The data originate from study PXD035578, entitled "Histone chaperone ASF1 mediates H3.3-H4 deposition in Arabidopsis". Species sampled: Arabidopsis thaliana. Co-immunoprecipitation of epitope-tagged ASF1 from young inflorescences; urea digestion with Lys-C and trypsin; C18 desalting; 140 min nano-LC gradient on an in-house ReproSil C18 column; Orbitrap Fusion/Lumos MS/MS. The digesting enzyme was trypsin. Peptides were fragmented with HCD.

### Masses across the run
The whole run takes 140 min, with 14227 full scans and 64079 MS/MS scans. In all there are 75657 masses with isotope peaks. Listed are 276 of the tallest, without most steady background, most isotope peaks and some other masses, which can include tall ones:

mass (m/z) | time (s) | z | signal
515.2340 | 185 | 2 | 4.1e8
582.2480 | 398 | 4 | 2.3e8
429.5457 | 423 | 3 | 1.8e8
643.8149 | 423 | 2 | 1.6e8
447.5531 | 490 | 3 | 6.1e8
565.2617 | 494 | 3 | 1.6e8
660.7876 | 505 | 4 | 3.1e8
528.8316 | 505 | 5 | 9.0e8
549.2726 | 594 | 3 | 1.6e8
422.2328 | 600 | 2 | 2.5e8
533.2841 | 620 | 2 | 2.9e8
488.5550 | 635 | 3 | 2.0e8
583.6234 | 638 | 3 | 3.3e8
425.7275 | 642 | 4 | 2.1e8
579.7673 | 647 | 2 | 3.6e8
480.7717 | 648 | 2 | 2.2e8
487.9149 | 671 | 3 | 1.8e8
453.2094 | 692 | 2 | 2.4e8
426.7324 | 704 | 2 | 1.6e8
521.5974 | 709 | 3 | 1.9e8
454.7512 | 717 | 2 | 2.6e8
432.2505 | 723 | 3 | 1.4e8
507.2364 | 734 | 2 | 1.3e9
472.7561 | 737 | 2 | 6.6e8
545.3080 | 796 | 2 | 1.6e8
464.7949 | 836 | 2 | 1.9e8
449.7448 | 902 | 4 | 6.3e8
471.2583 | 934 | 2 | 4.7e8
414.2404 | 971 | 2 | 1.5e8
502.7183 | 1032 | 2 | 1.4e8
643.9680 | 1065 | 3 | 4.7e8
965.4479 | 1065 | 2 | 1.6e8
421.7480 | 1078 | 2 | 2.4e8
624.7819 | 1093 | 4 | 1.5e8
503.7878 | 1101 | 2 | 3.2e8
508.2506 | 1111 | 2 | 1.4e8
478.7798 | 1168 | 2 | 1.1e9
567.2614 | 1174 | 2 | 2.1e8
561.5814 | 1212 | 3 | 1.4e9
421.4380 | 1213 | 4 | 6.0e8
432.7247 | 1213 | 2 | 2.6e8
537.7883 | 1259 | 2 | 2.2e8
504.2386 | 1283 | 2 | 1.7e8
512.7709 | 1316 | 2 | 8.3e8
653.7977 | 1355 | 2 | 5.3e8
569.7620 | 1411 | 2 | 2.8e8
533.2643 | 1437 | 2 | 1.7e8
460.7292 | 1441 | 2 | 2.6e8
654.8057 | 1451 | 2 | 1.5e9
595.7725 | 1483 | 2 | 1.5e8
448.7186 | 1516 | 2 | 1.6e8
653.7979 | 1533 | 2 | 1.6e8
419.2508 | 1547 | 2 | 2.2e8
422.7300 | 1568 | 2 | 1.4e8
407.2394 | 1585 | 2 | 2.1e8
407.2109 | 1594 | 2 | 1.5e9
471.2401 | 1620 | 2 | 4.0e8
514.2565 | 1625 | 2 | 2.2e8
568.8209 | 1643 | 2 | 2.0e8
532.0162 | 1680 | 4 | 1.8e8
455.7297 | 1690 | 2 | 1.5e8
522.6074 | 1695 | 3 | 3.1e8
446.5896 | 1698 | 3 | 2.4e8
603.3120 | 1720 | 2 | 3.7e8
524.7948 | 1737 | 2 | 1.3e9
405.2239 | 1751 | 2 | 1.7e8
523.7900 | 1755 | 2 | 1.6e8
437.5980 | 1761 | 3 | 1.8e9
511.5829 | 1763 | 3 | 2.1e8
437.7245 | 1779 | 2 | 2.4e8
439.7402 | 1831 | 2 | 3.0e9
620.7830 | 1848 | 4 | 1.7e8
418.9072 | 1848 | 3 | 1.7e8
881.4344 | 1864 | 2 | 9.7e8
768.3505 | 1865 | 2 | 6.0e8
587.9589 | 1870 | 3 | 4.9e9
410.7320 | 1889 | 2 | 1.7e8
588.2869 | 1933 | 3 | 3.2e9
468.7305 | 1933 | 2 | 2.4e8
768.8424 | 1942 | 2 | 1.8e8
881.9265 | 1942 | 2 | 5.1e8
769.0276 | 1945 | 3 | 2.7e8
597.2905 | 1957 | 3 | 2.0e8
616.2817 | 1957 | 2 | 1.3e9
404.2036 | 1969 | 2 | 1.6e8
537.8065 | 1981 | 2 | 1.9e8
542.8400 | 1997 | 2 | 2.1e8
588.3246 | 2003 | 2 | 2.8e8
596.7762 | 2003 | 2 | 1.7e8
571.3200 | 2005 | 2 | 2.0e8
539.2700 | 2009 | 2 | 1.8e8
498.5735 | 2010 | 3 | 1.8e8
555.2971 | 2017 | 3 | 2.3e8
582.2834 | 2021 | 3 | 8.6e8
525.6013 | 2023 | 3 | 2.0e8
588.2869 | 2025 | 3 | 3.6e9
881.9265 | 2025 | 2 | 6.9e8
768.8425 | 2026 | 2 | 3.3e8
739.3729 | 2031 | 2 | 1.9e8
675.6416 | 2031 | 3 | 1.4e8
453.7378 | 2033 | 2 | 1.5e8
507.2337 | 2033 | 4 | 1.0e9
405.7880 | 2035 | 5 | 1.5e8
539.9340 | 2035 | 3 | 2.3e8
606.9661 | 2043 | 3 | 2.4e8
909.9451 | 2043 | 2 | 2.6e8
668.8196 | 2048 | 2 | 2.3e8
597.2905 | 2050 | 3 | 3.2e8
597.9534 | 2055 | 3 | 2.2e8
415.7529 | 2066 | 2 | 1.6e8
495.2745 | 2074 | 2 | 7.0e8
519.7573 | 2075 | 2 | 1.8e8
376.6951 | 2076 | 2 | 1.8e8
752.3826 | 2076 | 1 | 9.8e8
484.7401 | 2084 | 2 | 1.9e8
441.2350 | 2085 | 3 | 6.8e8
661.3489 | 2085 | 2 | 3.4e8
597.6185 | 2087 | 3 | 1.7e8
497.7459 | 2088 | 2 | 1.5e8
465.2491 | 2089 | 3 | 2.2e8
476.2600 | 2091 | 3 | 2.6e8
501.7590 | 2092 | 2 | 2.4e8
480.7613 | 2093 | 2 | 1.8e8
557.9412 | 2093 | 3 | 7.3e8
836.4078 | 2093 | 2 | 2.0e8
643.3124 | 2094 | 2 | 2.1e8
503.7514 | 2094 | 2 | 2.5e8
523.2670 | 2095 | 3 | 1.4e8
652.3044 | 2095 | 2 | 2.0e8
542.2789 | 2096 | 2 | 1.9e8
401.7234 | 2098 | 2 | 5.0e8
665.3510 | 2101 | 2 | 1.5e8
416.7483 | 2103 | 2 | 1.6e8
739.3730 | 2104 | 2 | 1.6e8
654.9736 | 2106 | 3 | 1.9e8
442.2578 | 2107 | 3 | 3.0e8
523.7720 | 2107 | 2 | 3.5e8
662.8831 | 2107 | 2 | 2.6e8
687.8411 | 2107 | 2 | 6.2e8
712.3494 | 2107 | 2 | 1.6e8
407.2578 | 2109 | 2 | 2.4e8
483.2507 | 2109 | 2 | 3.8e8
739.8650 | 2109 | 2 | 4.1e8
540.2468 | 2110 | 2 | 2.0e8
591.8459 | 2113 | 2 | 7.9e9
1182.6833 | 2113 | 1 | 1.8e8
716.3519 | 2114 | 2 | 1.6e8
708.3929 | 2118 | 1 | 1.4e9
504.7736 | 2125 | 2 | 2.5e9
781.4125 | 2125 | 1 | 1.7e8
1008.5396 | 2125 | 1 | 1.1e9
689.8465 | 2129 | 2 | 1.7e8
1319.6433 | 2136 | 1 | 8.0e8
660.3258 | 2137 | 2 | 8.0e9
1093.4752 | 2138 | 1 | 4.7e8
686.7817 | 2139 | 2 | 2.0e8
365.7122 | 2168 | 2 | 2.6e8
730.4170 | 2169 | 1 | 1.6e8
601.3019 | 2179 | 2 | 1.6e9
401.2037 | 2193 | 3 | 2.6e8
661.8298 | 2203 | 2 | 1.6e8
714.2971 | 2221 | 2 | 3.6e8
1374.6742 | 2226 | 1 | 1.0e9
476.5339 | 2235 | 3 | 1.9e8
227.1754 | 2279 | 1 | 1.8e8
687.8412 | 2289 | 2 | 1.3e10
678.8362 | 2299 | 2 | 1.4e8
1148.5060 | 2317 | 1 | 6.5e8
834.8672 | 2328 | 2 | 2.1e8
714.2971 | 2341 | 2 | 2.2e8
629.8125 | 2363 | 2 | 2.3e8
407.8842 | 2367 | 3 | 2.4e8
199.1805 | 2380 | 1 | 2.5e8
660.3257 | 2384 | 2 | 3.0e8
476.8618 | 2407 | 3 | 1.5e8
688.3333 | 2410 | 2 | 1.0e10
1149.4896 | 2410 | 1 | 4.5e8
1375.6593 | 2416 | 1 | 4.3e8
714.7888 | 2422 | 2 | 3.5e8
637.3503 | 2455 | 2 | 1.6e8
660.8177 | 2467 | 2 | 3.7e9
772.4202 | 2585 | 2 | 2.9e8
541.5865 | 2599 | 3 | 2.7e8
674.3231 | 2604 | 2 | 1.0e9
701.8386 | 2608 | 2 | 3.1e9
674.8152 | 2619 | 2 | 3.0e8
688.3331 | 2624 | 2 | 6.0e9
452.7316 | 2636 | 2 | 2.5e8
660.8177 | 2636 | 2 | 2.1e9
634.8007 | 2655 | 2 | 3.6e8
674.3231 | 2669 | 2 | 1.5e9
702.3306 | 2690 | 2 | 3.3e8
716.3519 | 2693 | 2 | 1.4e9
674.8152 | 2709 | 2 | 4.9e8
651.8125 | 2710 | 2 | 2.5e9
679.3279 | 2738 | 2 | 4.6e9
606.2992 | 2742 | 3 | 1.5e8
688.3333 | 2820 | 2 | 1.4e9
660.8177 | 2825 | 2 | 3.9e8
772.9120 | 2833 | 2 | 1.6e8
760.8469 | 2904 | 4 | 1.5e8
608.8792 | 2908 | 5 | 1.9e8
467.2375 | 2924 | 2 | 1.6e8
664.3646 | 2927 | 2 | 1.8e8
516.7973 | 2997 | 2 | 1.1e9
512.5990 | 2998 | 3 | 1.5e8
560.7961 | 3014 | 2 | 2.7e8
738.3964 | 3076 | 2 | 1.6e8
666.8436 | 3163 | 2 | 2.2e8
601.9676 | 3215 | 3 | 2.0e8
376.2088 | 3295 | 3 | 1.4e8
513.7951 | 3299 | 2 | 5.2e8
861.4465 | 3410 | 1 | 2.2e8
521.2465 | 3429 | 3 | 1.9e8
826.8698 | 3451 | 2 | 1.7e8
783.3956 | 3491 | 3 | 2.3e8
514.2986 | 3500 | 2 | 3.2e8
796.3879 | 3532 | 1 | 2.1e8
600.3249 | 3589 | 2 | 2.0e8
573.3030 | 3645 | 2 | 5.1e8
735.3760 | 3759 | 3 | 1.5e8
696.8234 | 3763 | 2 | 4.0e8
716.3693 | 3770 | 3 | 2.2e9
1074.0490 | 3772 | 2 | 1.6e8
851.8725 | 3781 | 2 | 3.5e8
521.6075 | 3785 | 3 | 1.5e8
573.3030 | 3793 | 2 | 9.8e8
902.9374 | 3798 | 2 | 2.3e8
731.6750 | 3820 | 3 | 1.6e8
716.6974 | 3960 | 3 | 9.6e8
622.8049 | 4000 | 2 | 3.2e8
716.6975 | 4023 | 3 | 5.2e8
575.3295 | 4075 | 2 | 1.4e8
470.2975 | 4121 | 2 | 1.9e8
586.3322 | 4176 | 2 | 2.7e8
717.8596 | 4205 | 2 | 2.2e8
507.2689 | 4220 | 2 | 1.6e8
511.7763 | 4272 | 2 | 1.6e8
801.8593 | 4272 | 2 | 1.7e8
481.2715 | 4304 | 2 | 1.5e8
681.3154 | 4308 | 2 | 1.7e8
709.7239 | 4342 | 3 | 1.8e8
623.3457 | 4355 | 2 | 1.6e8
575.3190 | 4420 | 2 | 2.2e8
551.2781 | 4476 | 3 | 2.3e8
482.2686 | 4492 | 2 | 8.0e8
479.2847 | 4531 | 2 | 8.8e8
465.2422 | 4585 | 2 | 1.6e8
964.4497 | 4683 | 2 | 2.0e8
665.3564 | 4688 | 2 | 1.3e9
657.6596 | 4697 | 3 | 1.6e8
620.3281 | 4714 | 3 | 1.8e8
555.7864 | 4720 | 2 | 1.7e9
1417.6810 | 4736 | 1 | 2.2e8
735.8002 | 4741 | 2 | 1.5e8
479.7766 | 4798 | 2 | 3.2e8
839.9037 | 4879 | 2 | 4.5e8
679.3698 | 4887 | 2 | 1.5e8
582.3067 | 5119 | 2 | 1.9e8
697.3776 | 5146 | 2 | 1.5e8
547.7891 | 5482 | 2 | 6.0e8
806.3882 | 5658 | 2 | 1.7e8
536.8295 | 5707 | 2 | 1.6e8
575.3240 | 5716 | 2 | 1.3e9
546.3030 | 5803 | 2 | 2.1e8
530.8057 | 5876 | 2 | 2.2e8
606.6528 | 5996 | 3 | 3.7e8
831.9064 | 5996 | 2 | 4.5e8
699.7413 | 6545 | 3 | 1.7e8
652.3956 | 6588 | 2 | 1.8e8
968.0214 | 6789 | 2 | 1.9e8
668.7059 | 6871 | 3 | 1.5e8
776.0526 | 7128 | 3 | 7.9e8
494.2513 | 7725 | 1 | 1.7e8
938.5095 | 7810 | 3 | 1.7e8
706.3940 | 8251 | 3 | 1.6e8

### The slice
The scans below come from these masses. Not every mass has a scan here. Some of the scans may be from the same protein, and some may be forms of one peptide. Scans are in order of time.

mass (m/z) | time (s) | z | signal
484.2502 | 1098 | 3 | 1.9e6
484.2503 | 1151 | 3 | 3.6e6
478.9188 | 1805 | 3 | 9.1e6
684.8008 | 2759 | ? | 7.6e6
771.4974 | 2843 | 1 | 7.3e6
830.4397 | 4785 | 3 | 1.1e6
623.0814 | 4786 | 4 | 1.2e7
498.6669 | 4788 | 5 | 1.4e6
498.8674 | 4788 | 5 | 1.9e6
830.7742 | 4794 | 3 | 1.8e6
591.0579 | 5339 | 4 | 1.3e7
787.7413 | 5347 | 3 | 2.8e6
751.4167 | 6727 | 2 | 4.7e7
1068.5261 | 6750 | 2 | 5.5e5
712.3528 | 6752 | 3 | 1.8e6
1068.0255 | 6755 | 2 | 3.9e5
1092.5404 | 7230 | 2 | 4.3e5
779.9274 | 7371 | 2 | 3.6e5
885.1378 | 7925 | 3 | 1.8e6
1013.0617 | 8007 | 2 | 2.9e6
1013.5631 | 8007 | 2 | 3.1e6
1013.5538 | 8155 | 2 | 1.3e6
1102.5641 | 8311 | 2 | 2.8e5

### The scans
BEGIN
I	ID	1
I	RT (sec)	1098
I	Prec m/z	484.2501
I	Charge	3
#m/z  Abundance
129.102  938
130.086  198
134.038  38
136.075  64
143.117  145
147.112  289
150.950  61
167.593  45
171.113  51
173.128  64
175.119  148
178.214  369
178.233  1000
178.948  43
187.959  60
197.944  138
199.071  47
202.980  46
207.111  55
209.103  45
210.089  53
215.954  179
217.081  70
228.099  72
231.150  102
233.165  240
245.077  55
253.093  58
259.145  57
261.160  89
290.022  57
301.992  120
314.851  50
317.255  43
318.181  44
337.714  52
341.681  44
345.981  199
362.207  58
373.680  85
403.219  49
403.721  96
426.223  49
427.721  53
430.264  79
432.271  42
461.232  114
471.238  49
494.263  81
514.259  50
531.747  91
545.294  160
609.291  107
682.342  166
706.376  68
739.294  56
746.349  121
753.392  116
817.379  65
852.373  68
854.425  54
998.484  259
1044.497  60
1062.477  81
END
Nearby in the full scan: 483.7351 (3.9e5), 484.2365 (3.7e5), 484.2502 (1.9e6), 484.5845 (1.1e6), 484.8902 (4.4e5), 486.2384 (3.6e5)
Marked peaks: y1+ +K 147.112, y4+ +SM[Oxidation]L 494.263, y5+ +D 609.291, y6+ +H 746.349, y6++ 373.680, y7+ +A 817.379, y10+ +GST 1062.477, y10++ 531.747, b10+ 1044.497, y1-H2O+ 129.102, y1-NH3+ 130.086, y4-CH4SO+ 430.264, y5-CH4SO+ 545.294, y6-CH4SO++ 341.681, y7-CH4SO+ 753.392, y10-CH4SO+ 998.484, b2-NH3+ 259.145
Putative IDs: {"KFLGSTAHDSM[Oxidation]LK": "99%"}

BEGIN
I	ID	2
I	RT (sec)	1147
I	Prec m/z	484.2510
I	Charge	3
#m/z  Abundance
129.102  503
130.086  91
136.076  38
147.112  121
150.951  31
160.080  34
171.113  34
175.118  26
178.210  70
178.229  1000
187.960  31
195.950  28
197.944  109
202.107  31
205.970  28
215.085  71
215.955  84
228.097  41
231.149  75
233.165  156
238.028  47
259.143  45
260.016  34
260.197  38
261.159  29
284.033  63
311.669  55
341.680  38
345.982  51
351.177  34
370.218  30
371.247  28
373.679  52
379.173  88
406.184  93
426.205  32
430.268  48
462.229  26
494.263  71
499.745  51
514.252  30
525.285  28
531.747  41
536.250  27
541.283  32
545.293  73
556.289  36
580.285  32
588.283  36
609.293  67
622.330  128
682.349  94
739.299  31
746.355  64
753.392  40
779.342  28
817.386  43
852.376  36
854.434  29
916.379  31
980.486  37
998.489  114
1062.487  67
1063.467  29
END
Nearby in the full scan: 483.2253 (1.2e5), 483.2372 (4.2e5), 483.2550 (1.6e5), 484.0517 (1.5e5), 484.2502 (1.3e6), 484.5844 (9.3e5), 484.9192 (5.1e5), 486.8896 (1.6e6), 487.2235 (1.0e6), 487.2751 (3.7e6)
Same precursor as scan 1. Recurring here: that scan's y1+, y4+, y5+, y6+, y6++, y7+, y10+ and y10++.
Marked peaks: y1+ +K 147.112, y2+ +L 260.197, y4+ +SM[Oxidation] 494.263, y5+ +D 609.293, y6+ +H 746.355, y6++ 373.679, y7+ +A 817.386, y10+ +GST 1062.487, y10++ 531.747, y11++ +L 588.283, y1-H2O+ 129.102, y1-NH3+ 130.086, y4-CH4SO+ 430.268, y5-CH4SO+ 545.293, y6-CH4SO+ 682.349, y6-CH4SO++ 341.680, y7-CH4SO+ 753.392, y8-CH4SO+ 854.434, y10-CH4SO+ 998.489, y10-CH4SO++ 499.745, y11-CH4SO++ 556.289, b2-NH3+ 259.143, b3-H2O+ 371.247
Putative IDs: {"KFLGSTAHDSM[Oxidation]LK": "99%"}

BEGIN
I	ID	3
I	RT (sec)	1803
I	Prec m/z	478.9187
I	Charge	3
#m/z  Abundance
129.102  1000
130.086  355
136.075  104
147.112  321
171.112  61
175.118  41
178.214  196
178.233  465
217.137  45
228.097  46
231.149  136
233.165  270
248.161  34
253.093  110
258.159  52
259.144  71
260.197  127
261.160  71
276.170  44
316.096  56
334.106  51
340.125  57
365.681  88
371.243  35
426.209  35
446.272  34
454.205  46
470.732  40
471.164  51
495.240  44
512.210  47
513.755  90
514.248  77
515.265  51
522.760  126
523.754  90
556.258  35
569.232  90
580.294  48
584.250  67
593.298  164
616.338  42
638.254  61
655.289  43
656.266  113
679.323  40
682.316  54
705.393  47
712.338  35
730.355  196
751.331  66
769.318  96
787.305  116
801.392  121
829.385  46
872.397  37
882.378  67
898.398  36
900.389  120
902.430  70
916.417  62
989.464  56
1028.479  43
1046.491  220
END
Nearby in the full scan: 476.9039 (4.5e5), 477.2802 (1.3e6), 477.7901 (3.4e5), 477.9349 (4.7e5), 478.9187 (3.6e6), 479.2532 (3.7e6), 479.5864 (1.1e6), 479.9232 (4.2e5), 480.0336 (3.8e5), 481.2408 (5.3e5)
Against scan 1, the neutral mass is about 15.99 Da lighter. The peaks in common include scan 1's y1+. Moved by the same mass, divided by the ion's charge: that scan's y5+ to 593.298, y6+ to 730.355, y6++ to 365.681, y7+ to 801.392, y10+ to 1046.491.
Marked peaks: y1+ +K 147.112, y2+ +L 260.197, y5+ +DSM 593.298, y6+ +H 730.355, y6++ 365.681, y7+ +A 801.392, y8+ +T 902.430, y9+ +S 989.464, y9++ 495.240, y10+ +G 1046.491, y10++ 523.754, y11++ +L 580.294, b2+ +KF 276.170, b4+ +LG 446.272, b7+ +STA 705.393, b10++ +HDS 522.760, y1-H2O+ 129.102, y1-NH3+ 130.086, y6-H2O+ 712.338, y10-H2O+ 1028.479, b2-H2O+ 258.159, b2-NH3+ 259.144, b3-H2O+ 371.243, b6-H2O+ 616.338, b9-NH3++ 470.732, b10-H2O++ 513.755, b10-NH3++ 514.248, DSM-H2O internal 316.096, DSM internal 334.106, HDS internal 340.125, HDSM internal 471.164
Putative IDs: {"KFLGSTAHDSMLK": "99%"}

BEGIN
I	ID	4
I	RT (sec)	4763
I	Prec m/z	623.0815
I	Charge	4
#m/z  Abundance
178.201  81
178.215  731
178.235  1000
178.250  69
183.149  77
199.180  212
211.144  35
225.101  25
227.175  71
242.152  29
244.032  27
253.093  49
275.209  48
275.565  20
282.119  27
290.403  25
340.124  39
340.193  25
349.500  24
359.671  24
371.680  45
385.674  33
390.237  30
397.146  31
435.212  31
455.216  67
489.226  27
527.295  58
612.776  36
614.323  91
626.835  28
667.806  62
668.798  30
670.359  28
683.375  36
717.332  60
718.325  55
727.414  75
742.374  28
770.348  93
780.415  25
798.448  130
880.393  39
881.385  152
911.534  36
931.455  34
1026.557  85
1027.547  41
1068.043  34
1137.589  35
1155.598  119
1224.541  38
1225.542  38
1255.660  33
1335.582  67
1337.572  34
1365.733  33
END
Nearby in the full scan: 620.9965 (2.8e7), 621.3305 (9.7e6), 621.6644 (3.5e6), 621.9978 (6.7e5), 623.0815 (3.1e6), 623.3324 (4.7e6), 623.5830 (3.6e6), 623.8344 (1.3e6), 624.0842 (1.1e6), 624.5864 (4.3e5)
Marked peaks: y2+ +KK 275.209, y3+ +D 390.237, y4+ +H 527.295, y5+ +S 614.323, y6+ +L 727.414, y7+ +A 798.448, y8+ +L 911.534, y9+ +D 1026.557, y10+ +E 1155.598, y12+ +PI 1365.733, y12++ 683.375, y19++ 1068.043, b2+ +II 227.175, y10-H2O+ 1137.589, a2+ 199.180, GSH internal 282.119, SHD internal 340.124, GSHD internal 397.146, PIED internal 455.216
Putative IDs: {"IIQPIGSHDYPIEDLALSHDKK": "99%"}

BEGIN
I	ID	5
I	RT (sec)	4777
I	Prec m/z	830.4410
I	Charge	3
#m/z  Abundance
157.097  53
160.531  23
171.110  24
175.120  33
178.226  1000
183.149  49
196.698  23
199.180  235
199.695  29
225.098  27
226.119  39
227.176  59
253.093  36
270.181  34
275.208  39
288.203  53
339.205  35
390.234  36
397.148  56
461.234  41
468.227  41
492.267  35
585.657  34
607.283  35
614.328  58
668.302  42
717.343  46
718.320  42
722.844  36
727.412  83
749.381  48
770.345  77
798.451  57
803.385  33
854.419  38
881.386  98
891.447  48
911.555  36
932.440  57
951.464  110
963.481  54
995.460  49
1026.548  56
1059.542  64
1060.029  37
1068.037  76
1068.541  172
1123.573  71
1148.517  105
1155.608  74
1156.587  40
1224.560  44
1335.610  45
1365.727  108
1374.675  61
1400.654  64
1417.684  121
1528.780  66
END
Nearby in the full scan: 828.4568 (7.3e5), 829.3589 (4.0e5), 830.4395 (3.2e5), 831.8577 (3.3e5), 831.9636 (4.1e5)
Same neutral mass as scan 4, at another charge and at about the same time. Shared peaks include that scan's y3+, y5+, y6+, y7+, y9+, y10+, y12+ and y19++.
Marked peaks: y2+ +KK 275.208, y3+ +D 390.234, y5+ +SH 614.328, y6+ +L 727.412, y7+ +A 798.451, y9+ +DL 1026.548, y10+ +E 1155.608, y12+ +PI 1365.727, y13+ +Y 1528.780, y19++ 1068.037, b2+ +II 227.176, y19-NH3++ 1059.542, y20-NH3++ 1123.573, a2+ 199.180, IQP internal 339.205, GSHD internal 397.148, PIGSHD internal 607.283, y19++ iso1 1068.541
Putative IDs: {"IIQPIGSHDYPIEDLALSHDKK": "99%"}

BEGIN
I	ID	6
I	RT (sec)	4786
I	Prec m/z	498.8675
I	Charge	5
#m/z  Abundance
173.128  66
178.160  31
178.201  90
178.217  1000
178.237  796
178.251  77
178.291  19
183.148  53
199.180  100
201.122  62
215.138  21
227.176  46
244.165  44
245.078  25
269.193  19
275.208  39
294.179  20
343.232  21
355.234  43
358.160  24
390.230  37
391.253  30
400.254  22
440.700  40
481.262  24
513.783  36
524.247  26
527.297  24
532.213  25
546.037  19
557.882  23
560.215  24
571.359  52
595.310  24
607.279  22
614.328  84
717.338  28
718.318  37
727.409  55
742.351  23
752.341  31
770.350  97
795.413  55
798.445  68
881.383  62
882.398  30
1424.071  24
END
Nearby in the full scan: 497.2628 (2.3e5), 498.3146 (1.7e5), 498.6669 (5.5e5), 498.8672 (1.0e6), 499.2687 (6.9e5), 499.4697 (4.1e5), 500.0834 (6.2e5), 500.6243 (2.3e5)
Marked peaks: y2+ +KK 275.208, y3+ +D 390.230, y4+ +H 527.297, y5+ +S 614.328, y6+ +L 727.409, y7+ +A 798.445, y9++ +DL 513.783, b2+ +II 227.176, b3+ +Q 355.234, b9++ 481.262, a2+ 199.180
Putative IDs: {"IIQPIGSHDYPIEDLALSHDKK with an M+1 precursor": "90%"}

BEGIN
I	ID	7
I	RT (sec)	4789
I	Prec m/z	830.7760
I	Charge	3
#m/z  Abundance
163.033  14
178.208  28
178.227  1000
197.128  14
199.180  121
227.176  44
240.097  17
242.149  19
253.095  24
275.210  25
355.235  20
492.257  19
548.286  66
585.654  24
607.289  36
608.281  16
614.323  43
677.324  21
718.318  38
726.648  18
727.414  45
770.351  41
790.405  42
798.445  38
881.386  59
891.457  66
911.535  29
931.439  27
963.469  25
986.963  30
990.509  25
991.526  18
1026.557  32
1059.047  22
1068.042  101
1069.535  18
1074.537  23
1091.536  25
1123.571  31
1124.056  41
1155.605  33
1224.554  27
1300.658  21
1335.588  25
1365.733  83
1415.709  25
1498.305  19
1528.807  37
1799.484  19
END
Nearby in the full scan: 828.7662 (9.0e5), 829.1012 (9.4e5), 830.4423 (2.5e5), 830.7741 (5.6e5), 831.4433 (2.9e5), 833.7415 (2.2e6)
Marked peaks: y2+ +KK 275.210, y5+ +SHD 614.323, y6+ +L 727.414, y7+ +A 798.445, y8+ +L 911.535, y9+ +D 1026.557, y10+ +E 1155.605, y12+ +PI 1365.733, y13+ +Y 1528.807, y19++ 1068.042, b2+ +II 227.176, b3+ +Q 355.235, y19-H2O++ 1059.047, y20-NH3++ 1123.571, a2+ 199.180, PIGSH internal 492.257, PIGSHD internal 607.289
Putative IDs: {"IIQPIGSHDYPIEDLALSHDKK with an M+1 precursor": "99%"}

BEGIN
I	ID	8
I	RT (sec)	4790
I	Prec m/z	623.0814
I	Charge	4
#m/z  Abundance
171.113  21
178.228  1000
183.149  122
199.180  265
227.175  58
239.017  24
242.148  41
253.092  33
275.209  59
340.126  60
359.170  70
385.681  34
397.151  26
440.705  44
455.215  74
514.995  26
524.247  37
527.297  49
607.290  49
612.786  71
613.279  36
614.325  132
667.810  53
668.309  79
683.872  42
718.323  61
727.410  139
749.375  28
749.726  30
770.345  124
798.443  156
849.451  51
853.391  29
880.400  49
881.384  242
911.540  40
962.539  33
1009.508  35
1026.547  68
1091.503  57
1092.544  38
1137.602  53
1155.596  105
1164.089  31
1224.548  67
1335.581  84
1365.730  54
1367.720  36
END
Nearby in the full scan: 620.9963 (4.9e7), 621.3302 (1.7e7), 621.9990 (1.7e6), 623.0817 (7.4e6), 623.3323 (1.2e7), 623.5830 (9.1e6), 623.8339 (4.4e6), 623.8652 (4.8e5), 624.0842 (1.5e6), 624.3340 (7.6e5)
Same precursor as scan 4 and at about the same time. Shared peaks include that scan's y4+, y5+, y6+, y7+, y8+, y9+, y10+ and y12+.
Marked peaks: y2+ +KK 275.209, y4+ +HD 527.297, y5+ +S 614.325, y6+ +L 727.410, y7+ +A 798.443, y8+ +L 911.540, y9+ +D 1026.547, y10+ +E 1155.596, y12+ +PI 1365.730, b2+ +II 227.175, y10-H2O+ 1137.602, a2+ 199.180, SHD internal 340.126, PIED internal 455.215
Putative IDs: {"IIQPIGSHDYPIEDLALSHDKK": "90%"}

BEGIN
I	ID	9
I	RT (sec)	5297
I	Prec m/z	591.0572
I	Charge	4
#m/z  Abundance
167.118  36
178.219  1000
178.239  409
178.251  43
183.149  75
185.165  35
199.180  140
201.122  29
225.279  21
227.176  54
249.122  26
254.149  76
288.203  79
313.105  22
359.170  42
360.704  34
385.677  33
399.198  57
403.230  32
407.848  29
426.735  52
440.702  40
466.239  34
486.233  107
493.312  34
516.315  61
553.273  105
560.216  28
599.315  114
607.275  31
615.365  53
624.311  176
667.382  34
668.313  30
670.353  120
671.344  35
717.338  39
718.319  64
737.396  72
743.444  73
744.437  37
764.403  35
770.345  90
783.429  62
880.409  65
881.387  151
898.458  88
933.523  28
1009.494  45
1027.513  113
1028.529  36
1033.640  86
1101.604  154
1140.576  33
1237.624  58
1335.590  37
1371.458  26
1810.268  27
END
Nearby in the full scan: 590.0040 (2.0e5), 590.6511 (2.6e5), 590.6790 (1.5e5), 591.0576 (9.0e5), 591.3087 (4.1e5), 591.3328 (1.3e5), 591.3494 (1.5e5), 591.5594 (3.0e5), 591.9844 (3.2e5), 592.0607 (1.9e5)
Relative to scan 8, this peptide measures about 128.10 Da lighter. The peaks in common include that scan's b2+. Moved by the same mass: that scan's y4+ to 399.198 (y3+ here), y5+ to 486.233 (y4+ here), y6+ to 599.315 (y5+ here), y7+ to 670.353 (y6+ here), y8+ to 783.429 (y7+ here).
Marked peaks: y3+ +HDK 399.198, y4+ +S 486.233, y5+ +L 599.315, y6+ +A 670.353, y7+ +L 783.429, y8+ +D 898.458, y9+ +E 1027.513, y10+ +I 1140.576, y11+ +P 1237.624, b2+ +II 227.176, y9-H2O+ 1009.494, a2+ 199.180
Putative IDs: {"IIQPIGSHDYPIEDLALSHDK": "99%"}

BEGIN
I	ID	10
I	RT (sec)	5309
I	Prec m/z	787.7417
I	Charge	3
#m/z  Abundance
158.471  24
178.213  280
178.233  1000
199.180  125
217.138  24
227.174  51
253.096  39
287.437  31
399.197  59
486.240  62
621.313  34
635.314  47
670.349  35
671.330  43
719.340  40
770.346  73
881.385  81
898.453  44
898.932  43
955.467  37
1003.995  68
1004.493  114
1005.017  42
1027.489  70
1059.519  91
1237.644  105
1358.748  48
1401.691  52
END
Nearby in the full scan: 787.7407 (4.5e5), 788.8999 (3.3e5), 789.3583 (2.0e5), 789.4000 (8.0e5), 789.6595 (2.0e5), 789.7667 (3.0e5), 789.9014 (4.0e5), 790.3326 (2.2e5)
The same neutral mass as scan 9, in a different charge state and at about the same time. Shared peaks include scan 9's b2+, y3+, y4+, y6+, y8+, y9+ and y11+.
Marked peaks: y3+ +HDK 399.197, y4+ +S 486.240, y6+ +AL 670.349, y8+ +DL 898.453, y9+ +E 1027.489, y11+ +PI 1237.644, y16++ 898.932, y17++ +I 955.467, y18++ +P 1003.995, b2+ +II 227.174, y19-NH3++ 1059.519, a2+ 199.180, y18++ iso1 1004.493
Putative IDs: {"IIQPIGSHDYPIEDLALSHDK": "99%"}

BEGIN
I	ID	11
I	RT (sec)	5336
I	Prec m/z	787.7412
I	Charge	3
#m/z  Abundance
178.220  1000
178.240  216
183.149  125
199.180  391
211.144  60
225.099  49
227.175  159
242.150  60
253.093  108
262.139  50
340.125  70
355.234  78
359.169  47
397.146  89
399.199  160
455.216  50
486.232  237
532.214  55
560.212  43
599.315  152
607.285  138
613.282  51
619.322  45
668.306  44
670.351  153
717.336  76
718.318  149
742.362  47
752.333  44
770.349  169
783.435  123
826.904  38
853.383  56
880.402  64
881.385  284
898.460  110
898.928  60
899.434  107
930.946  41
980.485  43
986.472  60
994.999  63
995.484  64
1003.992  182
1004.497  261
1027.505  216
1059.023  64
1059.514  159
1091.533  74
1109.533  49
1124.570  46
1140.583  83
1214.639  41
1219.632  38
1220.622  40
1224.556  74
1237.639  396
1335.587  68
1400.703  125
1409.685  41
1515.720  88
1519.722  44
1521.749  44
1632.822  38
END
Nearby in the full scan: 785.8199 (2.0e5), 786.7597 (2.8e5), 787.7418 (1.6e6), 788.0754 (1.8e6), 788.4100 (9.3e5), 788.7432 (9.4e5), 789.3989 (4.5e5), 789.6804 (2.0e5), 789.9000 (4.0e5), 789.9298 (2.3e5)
The same precursor as scan 10 and at about the same time. The peaks in common include that scan's y3+, y4+, y6+, y8+, y9+, y11+, y16++ and y18++.
Marked peaks: y2+ +DK 262.139, y3+ +H 399.199, y4+ +S 486.232, y5+ +L 599.315, y6+ +A 670.351, y7+ +L 783.435, y8+ +D 898.460, y9+ +E 1027.505, y10+ +I 1140.583, y11+ +P 1237.639, y11++ 619.322, y12+ +Y 1400.703, y13+ +D 1515.720, y14++ +H 826.904, y16++ +GS 898.928, y18++ +PI 1003.992, b2+ +II 227.175, b3+ +Q 355.234, b10+ 1124.570, y11-H2O+ 1219.632, y11-NH3+ 1220.622, y18-H2O++ 994.999, y18-NH3++ 995.484, y19-H2O++ 1059.023, y19-NH3++ 1059.514, a2+ 199.180, PI-CO internal 183.149, PI internal 211.144, SH internal 225.099, IQ internal 242.150, HD internal 253.093, SHD internal 340.125, GSHD internal 397.146, PIED internal 455.216, PIGSHD internal 607.285, y16++ iso1 899.434, y18++ iso1 1004.497
Putative IDs: {"IIQPIGSHDYPIEDLALSHDK": "99%"}

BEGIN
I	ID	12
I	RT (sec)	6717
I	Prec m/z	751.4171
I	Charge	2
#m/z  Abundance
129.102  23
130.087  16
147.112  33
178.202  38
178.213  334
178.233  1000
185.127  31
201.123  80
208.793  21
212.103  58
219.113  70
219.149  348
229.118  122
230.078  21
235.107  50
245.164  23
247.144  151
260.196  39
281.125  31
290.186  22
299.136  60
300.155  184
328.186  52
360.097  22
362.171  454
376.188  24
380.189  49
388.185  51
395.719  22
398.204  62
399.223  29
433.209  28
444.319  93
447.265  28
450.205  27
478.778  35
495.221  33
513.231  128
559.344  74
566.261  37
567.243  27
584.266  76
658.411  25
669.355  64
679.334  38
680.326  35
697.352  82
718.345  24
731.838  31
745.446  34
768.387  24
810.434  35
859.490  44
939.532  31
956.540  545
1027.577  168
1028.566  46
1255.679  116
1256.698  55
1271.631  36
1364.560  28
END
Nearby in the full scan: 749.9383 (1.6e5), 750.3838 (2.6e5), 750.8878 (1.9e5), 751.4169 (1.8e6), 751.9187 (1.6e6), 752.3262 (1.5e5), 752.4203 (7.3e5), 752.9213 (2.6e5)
Marked peaks: y1+ +K 147.112, y2+ +L 260.196, y4+ +AL 444.319, y5+ +D 559.344, y6+ +V 658.411, y7+ +S 745.446, y8+ +N 859.490, y9+ +P 956.540, y9++ 478.778, y10+ +A 1027.577, y12+ +DL 1255.679, b2+ +FV 247.144, b3+ +D 362.171, y1-H2O+ 129.102, y1-NH3+ 130.087, a2+ 219.149, PNS-H2O internal 281.125, PNS internal 299.136, DLA internal 300.155, VDL internal 328.186, PNSV internal 398.204, VDLA internal 399.223, PNSVD internal 513.231, PNSVDA internal 584.266
Putative IDs: {"FVDLAPNSVDALLK": "99%"}

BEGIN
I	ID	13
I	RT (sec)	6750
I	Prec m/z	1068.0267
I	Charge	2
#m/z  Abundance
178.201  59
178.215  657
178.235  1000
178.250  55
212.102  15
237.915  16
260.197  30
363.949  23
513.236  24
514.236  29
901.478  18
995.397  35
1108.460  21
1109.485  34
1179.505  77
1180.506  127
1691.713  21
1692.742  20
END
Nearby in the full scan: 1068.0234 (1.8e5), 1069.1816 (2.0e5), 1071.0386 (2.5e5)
Marked peaks: y2+ +LK 260.197, b8+ 995.397, b9+ +L 1108.460, b10+ +A 1179.505, b15+ 1691.713
Putative IDs: {"DC[Carbamidomethyl]SDRFVDLAPNSVDALLK": "90%"}

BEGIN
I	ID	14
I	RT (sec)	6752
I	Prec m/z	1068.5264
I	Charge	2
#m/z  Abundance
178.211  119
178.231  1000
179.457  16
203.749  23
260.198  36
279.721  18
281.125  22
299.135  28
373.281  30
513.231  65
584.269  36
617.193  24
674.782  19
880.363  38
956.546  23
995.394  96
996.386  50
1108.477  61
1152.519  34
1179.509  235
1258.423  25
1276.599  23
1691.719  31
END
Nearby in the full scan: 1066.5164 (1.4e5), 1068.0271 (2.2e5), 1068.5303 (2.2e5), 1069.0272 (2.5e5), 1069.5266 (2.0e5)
Marked peaks: y2+ +LK 260.198, y3+ +L 373.281, y9+ 956.546, b7+ 880.363, b8+ +D 995.394, b9+ +L 1108.477, b10+ +A 1179.509, b15+ 1691.719, b5-NH3+ 617.193, PNS-H2O internal 281.125, PNS internal 299.135, PNSVD internal 513.231, PNSVDA internal 584.269
Putative IDs: {"DC[Carbamidomethyl]SDRFVDLAPNSVDALLK with an M+1 precursor": "90%"}

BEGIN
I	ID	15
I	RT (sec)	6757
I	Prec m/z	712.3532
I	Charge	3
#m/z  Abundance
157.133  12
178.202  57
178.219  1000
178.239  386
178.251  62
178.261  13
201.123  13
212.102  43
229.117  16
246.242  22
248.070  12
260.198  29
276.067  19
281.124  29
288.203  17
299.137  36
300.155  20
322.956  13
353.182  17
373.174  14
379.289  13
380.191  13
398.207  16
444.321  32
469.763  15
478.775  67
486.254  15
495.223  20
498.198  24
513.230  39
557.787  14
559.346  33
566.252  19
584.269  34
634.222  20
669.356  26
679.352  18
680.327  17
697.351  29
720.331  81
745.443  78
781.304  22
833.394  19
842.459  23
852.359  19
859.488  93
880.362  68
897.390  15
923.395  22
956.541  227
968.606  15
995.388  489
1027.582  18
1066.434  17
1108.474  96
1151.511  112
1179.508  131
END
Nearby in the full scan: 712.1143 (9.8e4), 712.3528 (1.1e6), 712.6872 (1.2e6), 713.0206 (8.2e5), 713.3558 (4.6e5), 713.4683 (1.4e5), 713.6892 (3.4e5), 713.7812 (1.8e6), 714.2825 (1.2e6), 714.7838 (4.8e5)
Same neutral mass as scan 13, at another charge and at about the same time. Recurring here: scan 13's b8+, b9+, b10+ and y2+.
Marked peaks: y2+ +LK 260.198, y4+ +AL 444.321, y5+ +D 559.346, y7+ +SV 745.443, y8+ +N 859.488, y9+ +P 956.541, y9++ 478.775, y10+ +A 1027.582, b2+ +DC[Carbamidomethyl] 276.067, b5+ +SDR 634.222, b7+ +FV 880.362, b8+ +D 995.388, b8++ 498.198, b9+ +L 1108.474, b10+ +A 1179.508, y8-NH3+ 842.459, a2+ 248.070, a10+ 1151.511, PNS-H2O internal 281.124, PNS internal 299.137, DLA internal 300.155, SVDA internal 373.174, PNSVD internal 513.230, PNSVDA internal 584.269
Putative IDs: {"DC[Carbamidomethyl]SDRFVDLAPNSVDALLK": "99%"}

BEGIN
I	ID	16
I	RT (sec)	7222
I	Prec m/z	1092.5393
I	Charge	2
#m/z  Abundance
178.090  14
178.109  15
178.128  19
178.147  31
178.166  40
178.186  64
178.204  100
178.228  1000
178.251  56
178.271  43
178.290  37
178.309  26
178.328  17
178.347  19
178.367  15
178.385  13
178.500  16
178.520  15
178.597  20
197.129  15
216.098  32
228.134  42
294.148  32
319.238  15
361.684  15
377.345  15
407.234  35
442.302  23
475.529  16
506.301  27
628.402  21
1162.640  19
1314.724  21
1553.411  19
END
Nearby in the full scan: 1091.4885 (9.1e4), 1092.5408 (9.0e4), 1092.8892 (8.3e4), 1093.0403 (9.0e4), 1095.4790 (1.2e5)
Marked peaks: y2+ +M[Oxidation]K 294.148, y3+ +I 407.234, y4+ +V 506.301, y10+ 1162.640, b2+ +VQ 228.134, y4-CH4SO+ 442.302, y6-CH4SO+ 628.402, y12-CH4SO+ 1314.724
Putative IDs: {"VQSQSEFSEDELLSVVIM[Oxidation]K": "90%"}

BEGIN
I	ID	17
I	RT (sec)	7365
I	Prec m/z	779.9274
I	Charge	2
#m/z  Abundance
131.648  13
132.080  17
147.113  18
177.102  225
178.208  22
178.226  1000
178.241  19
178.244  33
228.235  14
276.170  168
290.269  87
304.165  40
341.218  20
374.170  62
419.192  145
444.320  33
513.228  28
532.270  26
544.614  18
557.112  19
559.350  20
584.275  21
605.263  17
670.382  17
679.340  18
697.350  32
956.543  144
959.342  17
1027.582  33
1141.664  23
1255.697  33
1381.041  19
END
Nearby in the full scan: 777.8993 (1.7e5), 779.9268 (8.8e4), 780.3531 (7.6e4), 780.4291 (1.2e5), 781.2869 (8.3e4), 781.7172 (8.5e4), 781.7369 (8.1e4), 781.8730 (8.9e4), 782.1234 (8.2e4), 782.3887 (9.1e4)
Against scan 12, this peptide measures about 57.02 Da heavier. Recurring here: that scan's y1+, y4+, y5+, y9+, y10+ and y12+. Moved by the same mass: scan 12's b2+ to 304.165, b3+ to 419.192.
Marked peaks: y1+ +K 147.113, y4+ +ALL 444.320, y5+ +D 559.350, y9+ 956.543, y10+ +A 1027.582, y12+ +DL 1255.697, b2+ +[Carbamidomethyl]-FV 304.165, b3+ +D 419.192, b4+ +L 532.270, a1+ 177.102, a2+ 276.170, PNSVD internal 513.228
Putative IDs: {"[Carbamidomethyl]-FVDLAPNSVDALLK": "75%"}

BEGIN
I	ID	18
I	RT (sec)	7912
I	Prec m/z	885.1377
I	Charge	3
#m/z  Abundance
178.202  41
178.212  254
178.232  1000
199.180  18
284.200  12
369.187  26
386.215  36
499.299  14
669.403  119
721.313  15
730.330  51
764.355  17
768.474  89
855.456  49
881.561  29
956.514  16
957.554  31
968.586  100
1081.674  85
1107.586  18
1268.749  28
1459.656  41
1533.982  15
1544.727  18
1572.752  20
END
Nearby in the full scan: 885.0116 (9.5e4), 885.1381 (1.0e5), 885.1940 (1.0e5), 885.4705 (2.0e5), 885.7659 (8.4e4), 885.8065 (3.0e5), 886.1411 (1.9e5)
Marked peaks: y3+ +PNR 386.215, y4+ +L 499.299, y6+ +GI 669.403, y7+ +V 768.474, y8+ +L 881.561, y9+ +S 968.586, y10+ +I 1081.674, b7+ 855.456, b8+ +T 956.514, b13+ 1459.656, b13++ 730.330, b14+ +I 1572.752, y3-NH3+ 369.187, b13-H2O++ 721.313, GII internal 284.200
Putative IDs: {"LDEDRLITGC[Carbamidomethyl]DNGIISLVGILPNR": "90%"}

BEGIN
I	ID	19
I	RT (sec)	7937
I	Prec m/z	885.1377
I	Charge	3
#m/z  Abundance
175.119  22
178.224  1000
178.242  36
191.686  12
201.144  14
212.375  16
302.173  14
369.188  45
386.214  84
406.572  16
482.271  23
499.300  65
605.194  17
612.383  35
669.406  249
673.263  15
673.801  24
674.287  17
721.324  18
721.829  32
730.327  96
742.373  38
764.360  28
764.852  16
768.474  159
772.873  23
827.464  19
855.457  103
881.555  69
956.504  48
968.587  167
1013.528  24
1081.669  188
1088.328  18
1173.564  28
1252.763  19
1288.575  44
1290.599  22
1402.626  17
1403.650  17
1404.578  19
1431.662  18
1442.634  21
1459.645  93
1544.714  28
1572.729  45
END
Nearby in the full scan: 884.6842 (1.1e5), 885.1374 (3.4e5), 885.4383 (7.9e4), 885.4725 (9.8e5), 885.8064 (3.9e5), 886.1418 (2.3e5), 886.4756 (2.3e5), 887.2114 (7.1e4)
The same precursor as scan 18 and at about the same time. Recurring here: that scan's b14+, y3+, y4+, y6+, y7+, y8+, y9+ and y10+.
Marked peaks: y1+ +R 175.119, y3+ +PN 386.214, y4+ +L 499.300, y5+ +I 612.383, y6+ +G 669.406, y7+ +V 768.474, y8+ +L 881.555, y9+ +S 968.587, y10+ +I 1081.669, b6+ 742.373, b7+ +I 855.457, b8+ +T 956.504, b9+ +G 1013.528, b10+ +C[Carbamidomethyl] 1173.564, b11+ +D 1288.575, b12+ +N 1402.626, b13+ +G 1459.645, b13++ 730.327, b14+ +I 1572.729, y3-NH3+ 369.188, y4-NH3+ 482.271, b13-NH3+ 1442.634, b13-H2O++ 721.324, a7+ 827.464, a13+ 1431.662, b13-H2O++ iso1 721.829
Putative IDs: {"LDEDRLITGC[Carbamidomethyl]DNGIISLVGILPNR": "99%"}

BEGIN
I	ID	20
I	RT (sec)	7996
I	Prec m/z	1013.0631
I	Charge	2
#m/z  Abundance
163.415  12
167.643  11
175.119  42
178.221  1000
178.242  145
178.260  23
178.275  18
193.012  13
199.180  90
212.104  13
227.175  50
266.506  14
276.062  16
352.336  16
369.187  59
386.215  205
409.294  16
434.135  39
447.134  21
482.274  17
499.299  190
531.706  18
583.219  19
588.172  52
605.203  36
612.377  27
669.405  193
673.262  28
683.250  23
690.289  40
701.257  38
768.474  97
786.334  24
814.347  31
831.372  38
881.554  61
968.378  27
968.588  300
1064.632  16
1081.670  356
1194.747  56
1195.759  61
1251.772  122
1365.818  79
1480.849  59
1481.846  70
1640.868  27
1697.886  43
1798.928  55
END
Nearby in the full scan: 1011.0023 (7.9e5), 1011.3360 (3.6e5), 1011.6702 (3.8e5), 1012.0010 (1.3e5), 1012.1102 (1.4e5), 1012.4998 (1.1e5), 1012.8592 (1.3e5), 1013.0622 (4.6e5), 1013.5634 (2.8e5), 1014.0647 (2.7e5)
Relative to scan 18, the neutral mass is about 628.28 Da lighter. The peaks in common include that scan's y3+, y4+, y6+, y7+, y8+, y9+ and y10+. Moved by the same mass: scan 18's b7+ to 227.175 (b2+ here), b13+ to 831.372 (b8+ here).
Marked peaks: y1+ +R 175.119, y3+ +PN 386.215, y4+ +L 499.299, y5+ +I 612.377, y6+ +G 669.405, y7+ +V 768.474, y8+ +L 881.554, y9+ +S 968.588, y10+ +I 1081.670, y11+ +I 1194.747, y12+ +G 1251.772, y13+ +N 1365.818, y14+ +D 1480.849, y15+ +C[Carbamidomethyl] 1640.868, y16+ +G 1697.886, y17+ +T 1798.928, b2+ +LI 227.175, b8+ 831.372, y3-NH3+ 369.187, y4-NH3+ 482.274, y10-NH3+ 1064.632, b8-NH3+ 814.347, a2+ 199.180, PN internal 212.104, C[Carbamidomethyl]D internal 276.062, TGC[Carbamidomethyl]D internal 434.135, y11+ iso1 1195.759, y14+ iso1 1481.846
Putative IDs: {"LITGC[Carbamidomethyl]DNGIISLVGILPNR": "99%"}

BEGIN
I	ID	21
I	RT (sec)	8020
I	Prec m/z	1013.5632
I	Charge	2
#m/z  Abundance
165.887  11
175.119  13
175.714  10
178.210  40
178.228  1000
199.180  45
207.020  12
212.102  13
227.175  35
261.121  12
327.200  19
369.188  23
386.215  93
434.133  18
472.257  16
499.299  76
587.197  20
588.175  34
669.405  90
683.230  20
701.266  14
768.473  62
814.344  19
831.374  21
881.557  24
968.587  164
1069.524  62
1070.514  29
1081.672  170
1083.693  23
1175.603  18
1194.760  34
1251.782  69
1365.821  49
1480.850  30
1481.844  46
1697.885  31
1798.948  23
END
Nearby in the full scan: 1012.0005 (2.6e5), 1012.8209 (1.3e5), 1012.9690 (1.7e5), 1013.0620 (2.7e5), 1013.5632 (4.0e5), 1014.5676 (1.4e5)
Marked peaks: y1+ +R 175.119, y3+ +PN 386.215, y4+ +L 499.299, y6+ +GI 669.405, y7+ +V 768.473, y8+ +L 881.557, y9+ +S 968.587, y10+ +I 1081.672, y11+ +I 1194.760, y12+ +G 1251.782, y13+ +N 1365.821, y14+ +D 1480.850, y16+ +GC[Carbamidomethyl] 1697.885, y17+ +T 1798.948, b2+ +LI 227.175, b8+ 831.374, y3-NH3+ 369.188, b8-NH3+ 814.344, a2+ 199.180, PN internal 212.102, TGC[Carbamidomethyl]D internal 434.133, y14+ iso1 1481.844
Putative IDs: {"LITGC[Carbamidomethyl]DNGIISLVGILPNR with an M+1 precursor": "99%"}

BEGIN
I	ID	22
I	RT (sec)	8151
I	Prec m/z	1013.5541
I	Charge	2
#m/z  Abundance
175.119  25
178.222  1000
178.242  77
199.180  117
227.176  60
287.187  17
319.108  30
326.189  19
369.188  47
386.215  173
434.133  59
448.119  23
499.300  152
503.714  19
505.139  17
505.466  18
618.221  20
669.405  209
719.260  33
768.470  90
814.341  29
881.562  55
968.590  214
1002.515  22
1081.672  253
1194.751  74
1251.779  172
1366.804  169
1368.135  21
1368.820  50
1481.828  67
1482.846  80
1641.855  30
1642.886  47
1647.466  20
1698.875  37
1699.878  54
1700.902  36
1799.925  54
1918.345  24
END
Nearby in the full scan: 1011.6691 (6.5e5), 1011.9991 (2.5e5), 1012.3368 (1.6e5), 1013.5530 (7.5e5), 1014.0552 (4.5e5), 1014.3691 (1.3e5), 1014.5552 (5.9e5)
Relative to scan 20, this peptide measures about 0.98 Da heavier. Recurring here: scan 20's y4+, y6+, y7+, y8+, y9+, y10+, y11+ and y12+. Shifted by that mass: scan 20's y13+ to 1366.804, y14+ to 1481.828, y15+ to 1641.855, y16+ to 1698.875, y17+ to 1799.925.
Marked peaks: y1+ +R 175.119, y3+ +PN 386.215, y4+ +L 499.300, y6+ +GI 669.405, y7+ +V 768.470, y8+ +L 881.562, y9+ +S 968.590, y10+ +I 1081.672, y11+ +I 1194.751, y12+ +G 1251.779, y13+ +N[Deamidated] 1366.804, y14+ +D 1481.828, y15+ +C[Carbamidomethyl] 1641.855, y16+ +G 1698.875, y17+ +T 1799.925, b2+ +LI 227.176, y3-NH3+ 369.188, b8-H2O+ 814.341, a2+ 199.180, TGC[Carbamidomethyl] internal 319.108, TGC[Carbamidomethyl]D internal 434.133, y16+ iso1 1699.878
Putative IDs: {"LITGC[Carbamidomethyl]DN[Deamidated]GIISLVGILPNR": "99%"}

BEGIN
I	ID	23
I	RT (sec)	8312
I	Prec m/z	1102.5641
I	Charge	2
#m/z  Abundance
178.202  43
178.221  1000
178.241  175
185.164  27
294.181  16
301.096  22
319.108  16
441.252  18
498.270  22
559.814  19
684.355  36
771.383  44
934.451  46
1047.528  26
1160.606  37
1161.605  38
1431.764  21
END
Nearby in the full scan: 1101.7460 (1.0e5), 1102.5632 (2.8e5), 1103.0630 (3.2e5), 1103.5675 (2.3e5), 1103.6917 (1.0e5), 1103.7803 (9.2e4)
Marked peaks: y2+ +FK 294.181, y3+ +F 441.252, y4+ +G 498.270, y5+ +W 684.355, y6+ +S 771.383, y7+ +Y 934.451, y8+ +L 1047.528, y9+ +L 1160.606, y12+ +GTL 1431.764, a2+ 185.164, y9+ iso1 1161.605
Putative IDs: {"VIC[Carbamidomethyl]GTQNGTLLLYSWGFFK": "99%"}

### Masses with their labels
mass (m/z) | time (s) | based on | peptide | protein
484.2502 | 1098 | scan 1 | KFLGSTAHDSM[Oxidation]LK | WDR55
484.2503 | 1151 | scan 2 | KFLGSTAHDSM[Oxidation]LK | WDR55
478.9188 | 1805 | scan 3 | KFLGSTAHDSMLK | WDR55
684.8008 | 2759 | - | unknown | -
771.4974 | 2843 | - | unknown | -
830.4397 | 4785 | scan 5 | IIQPIGSHDYPIEDLALSHDKK | WDR55
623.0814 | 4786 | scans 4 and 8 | IIQPIGSHDYPIEDLALSHDKK | WDR55
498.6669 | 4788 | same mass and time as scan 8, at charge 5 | IIQPIGSHDYPIEDLALSHDKK | WDR55
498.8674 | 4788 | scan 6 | IIQPIGSHDYPIEDLALSHDKK with an M+1 precursor | WDR55
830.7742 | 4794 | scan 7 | IIQPIGSHDYPIEDLALSHDKK with an M+1 precursor | WDR55
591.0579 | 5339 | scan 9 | IIQPIGSHDYPIEDLALSHDK | WDR55
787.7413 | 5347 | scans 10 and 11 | IIQPIGSHDYPIEDLALSHDK | WDR55
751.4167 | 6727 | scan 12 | FVDLAPNSVDALLK | WDR55
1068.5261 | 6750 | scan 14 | DC[Carbamidomethyl]SDRFVDLAPNSVDALLK with an M+1 precursor | WDR55
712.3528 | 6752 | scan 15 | DC[Carbamidomethyl]SDRFVDLAPNSVDALLK | WDR55
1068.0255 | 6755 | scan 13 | DC[Carbamidomethyl]SDRFVDLAPNSVDALLK | WDR55
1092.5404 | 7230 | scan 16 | VQSQSEFSEDELLSVVIM[Oxidation]K | WDR55
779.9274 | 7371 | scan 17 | [Carbamidomethyl]-FVDLAPNSVDALLK (uncertain) | WDR55, if the peptide is right
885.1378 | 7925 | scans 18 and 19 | LDEDRLITGC[Carbamidomethyl]DNGIISLVGILPNR | WDR55
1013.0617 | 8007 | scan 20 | LITGC[Carbamidomethyl]DNGIISLVGILPNR | WDR55
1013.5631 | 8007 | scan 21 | LITGC[Carbamidomethyl]DNGIISLVGILPNR with an M+1 precursor | WDR55
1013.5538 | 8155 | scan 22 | LITGC[Carbamidomethyl]DN[Deamidated]GIISLVGILPNR | WDR55
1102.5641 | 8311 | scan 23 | VIC[Carbamidomethyl]GTQNGTLLLYSWGFFK | WDR55

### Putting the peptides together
- Scans 1, 2, 3, 4, 5, 6, 7, 8, 9, 10, 11, 12, 13, 14, 15, 16, 18, 19, 20, 21, 22 and 23: 9 peptides of WD repeat-containing protein 55 (WDR55, O80775). These scans cover residues 169-187 and 192-287 of its 353 residues. Scan 17 may belong here too.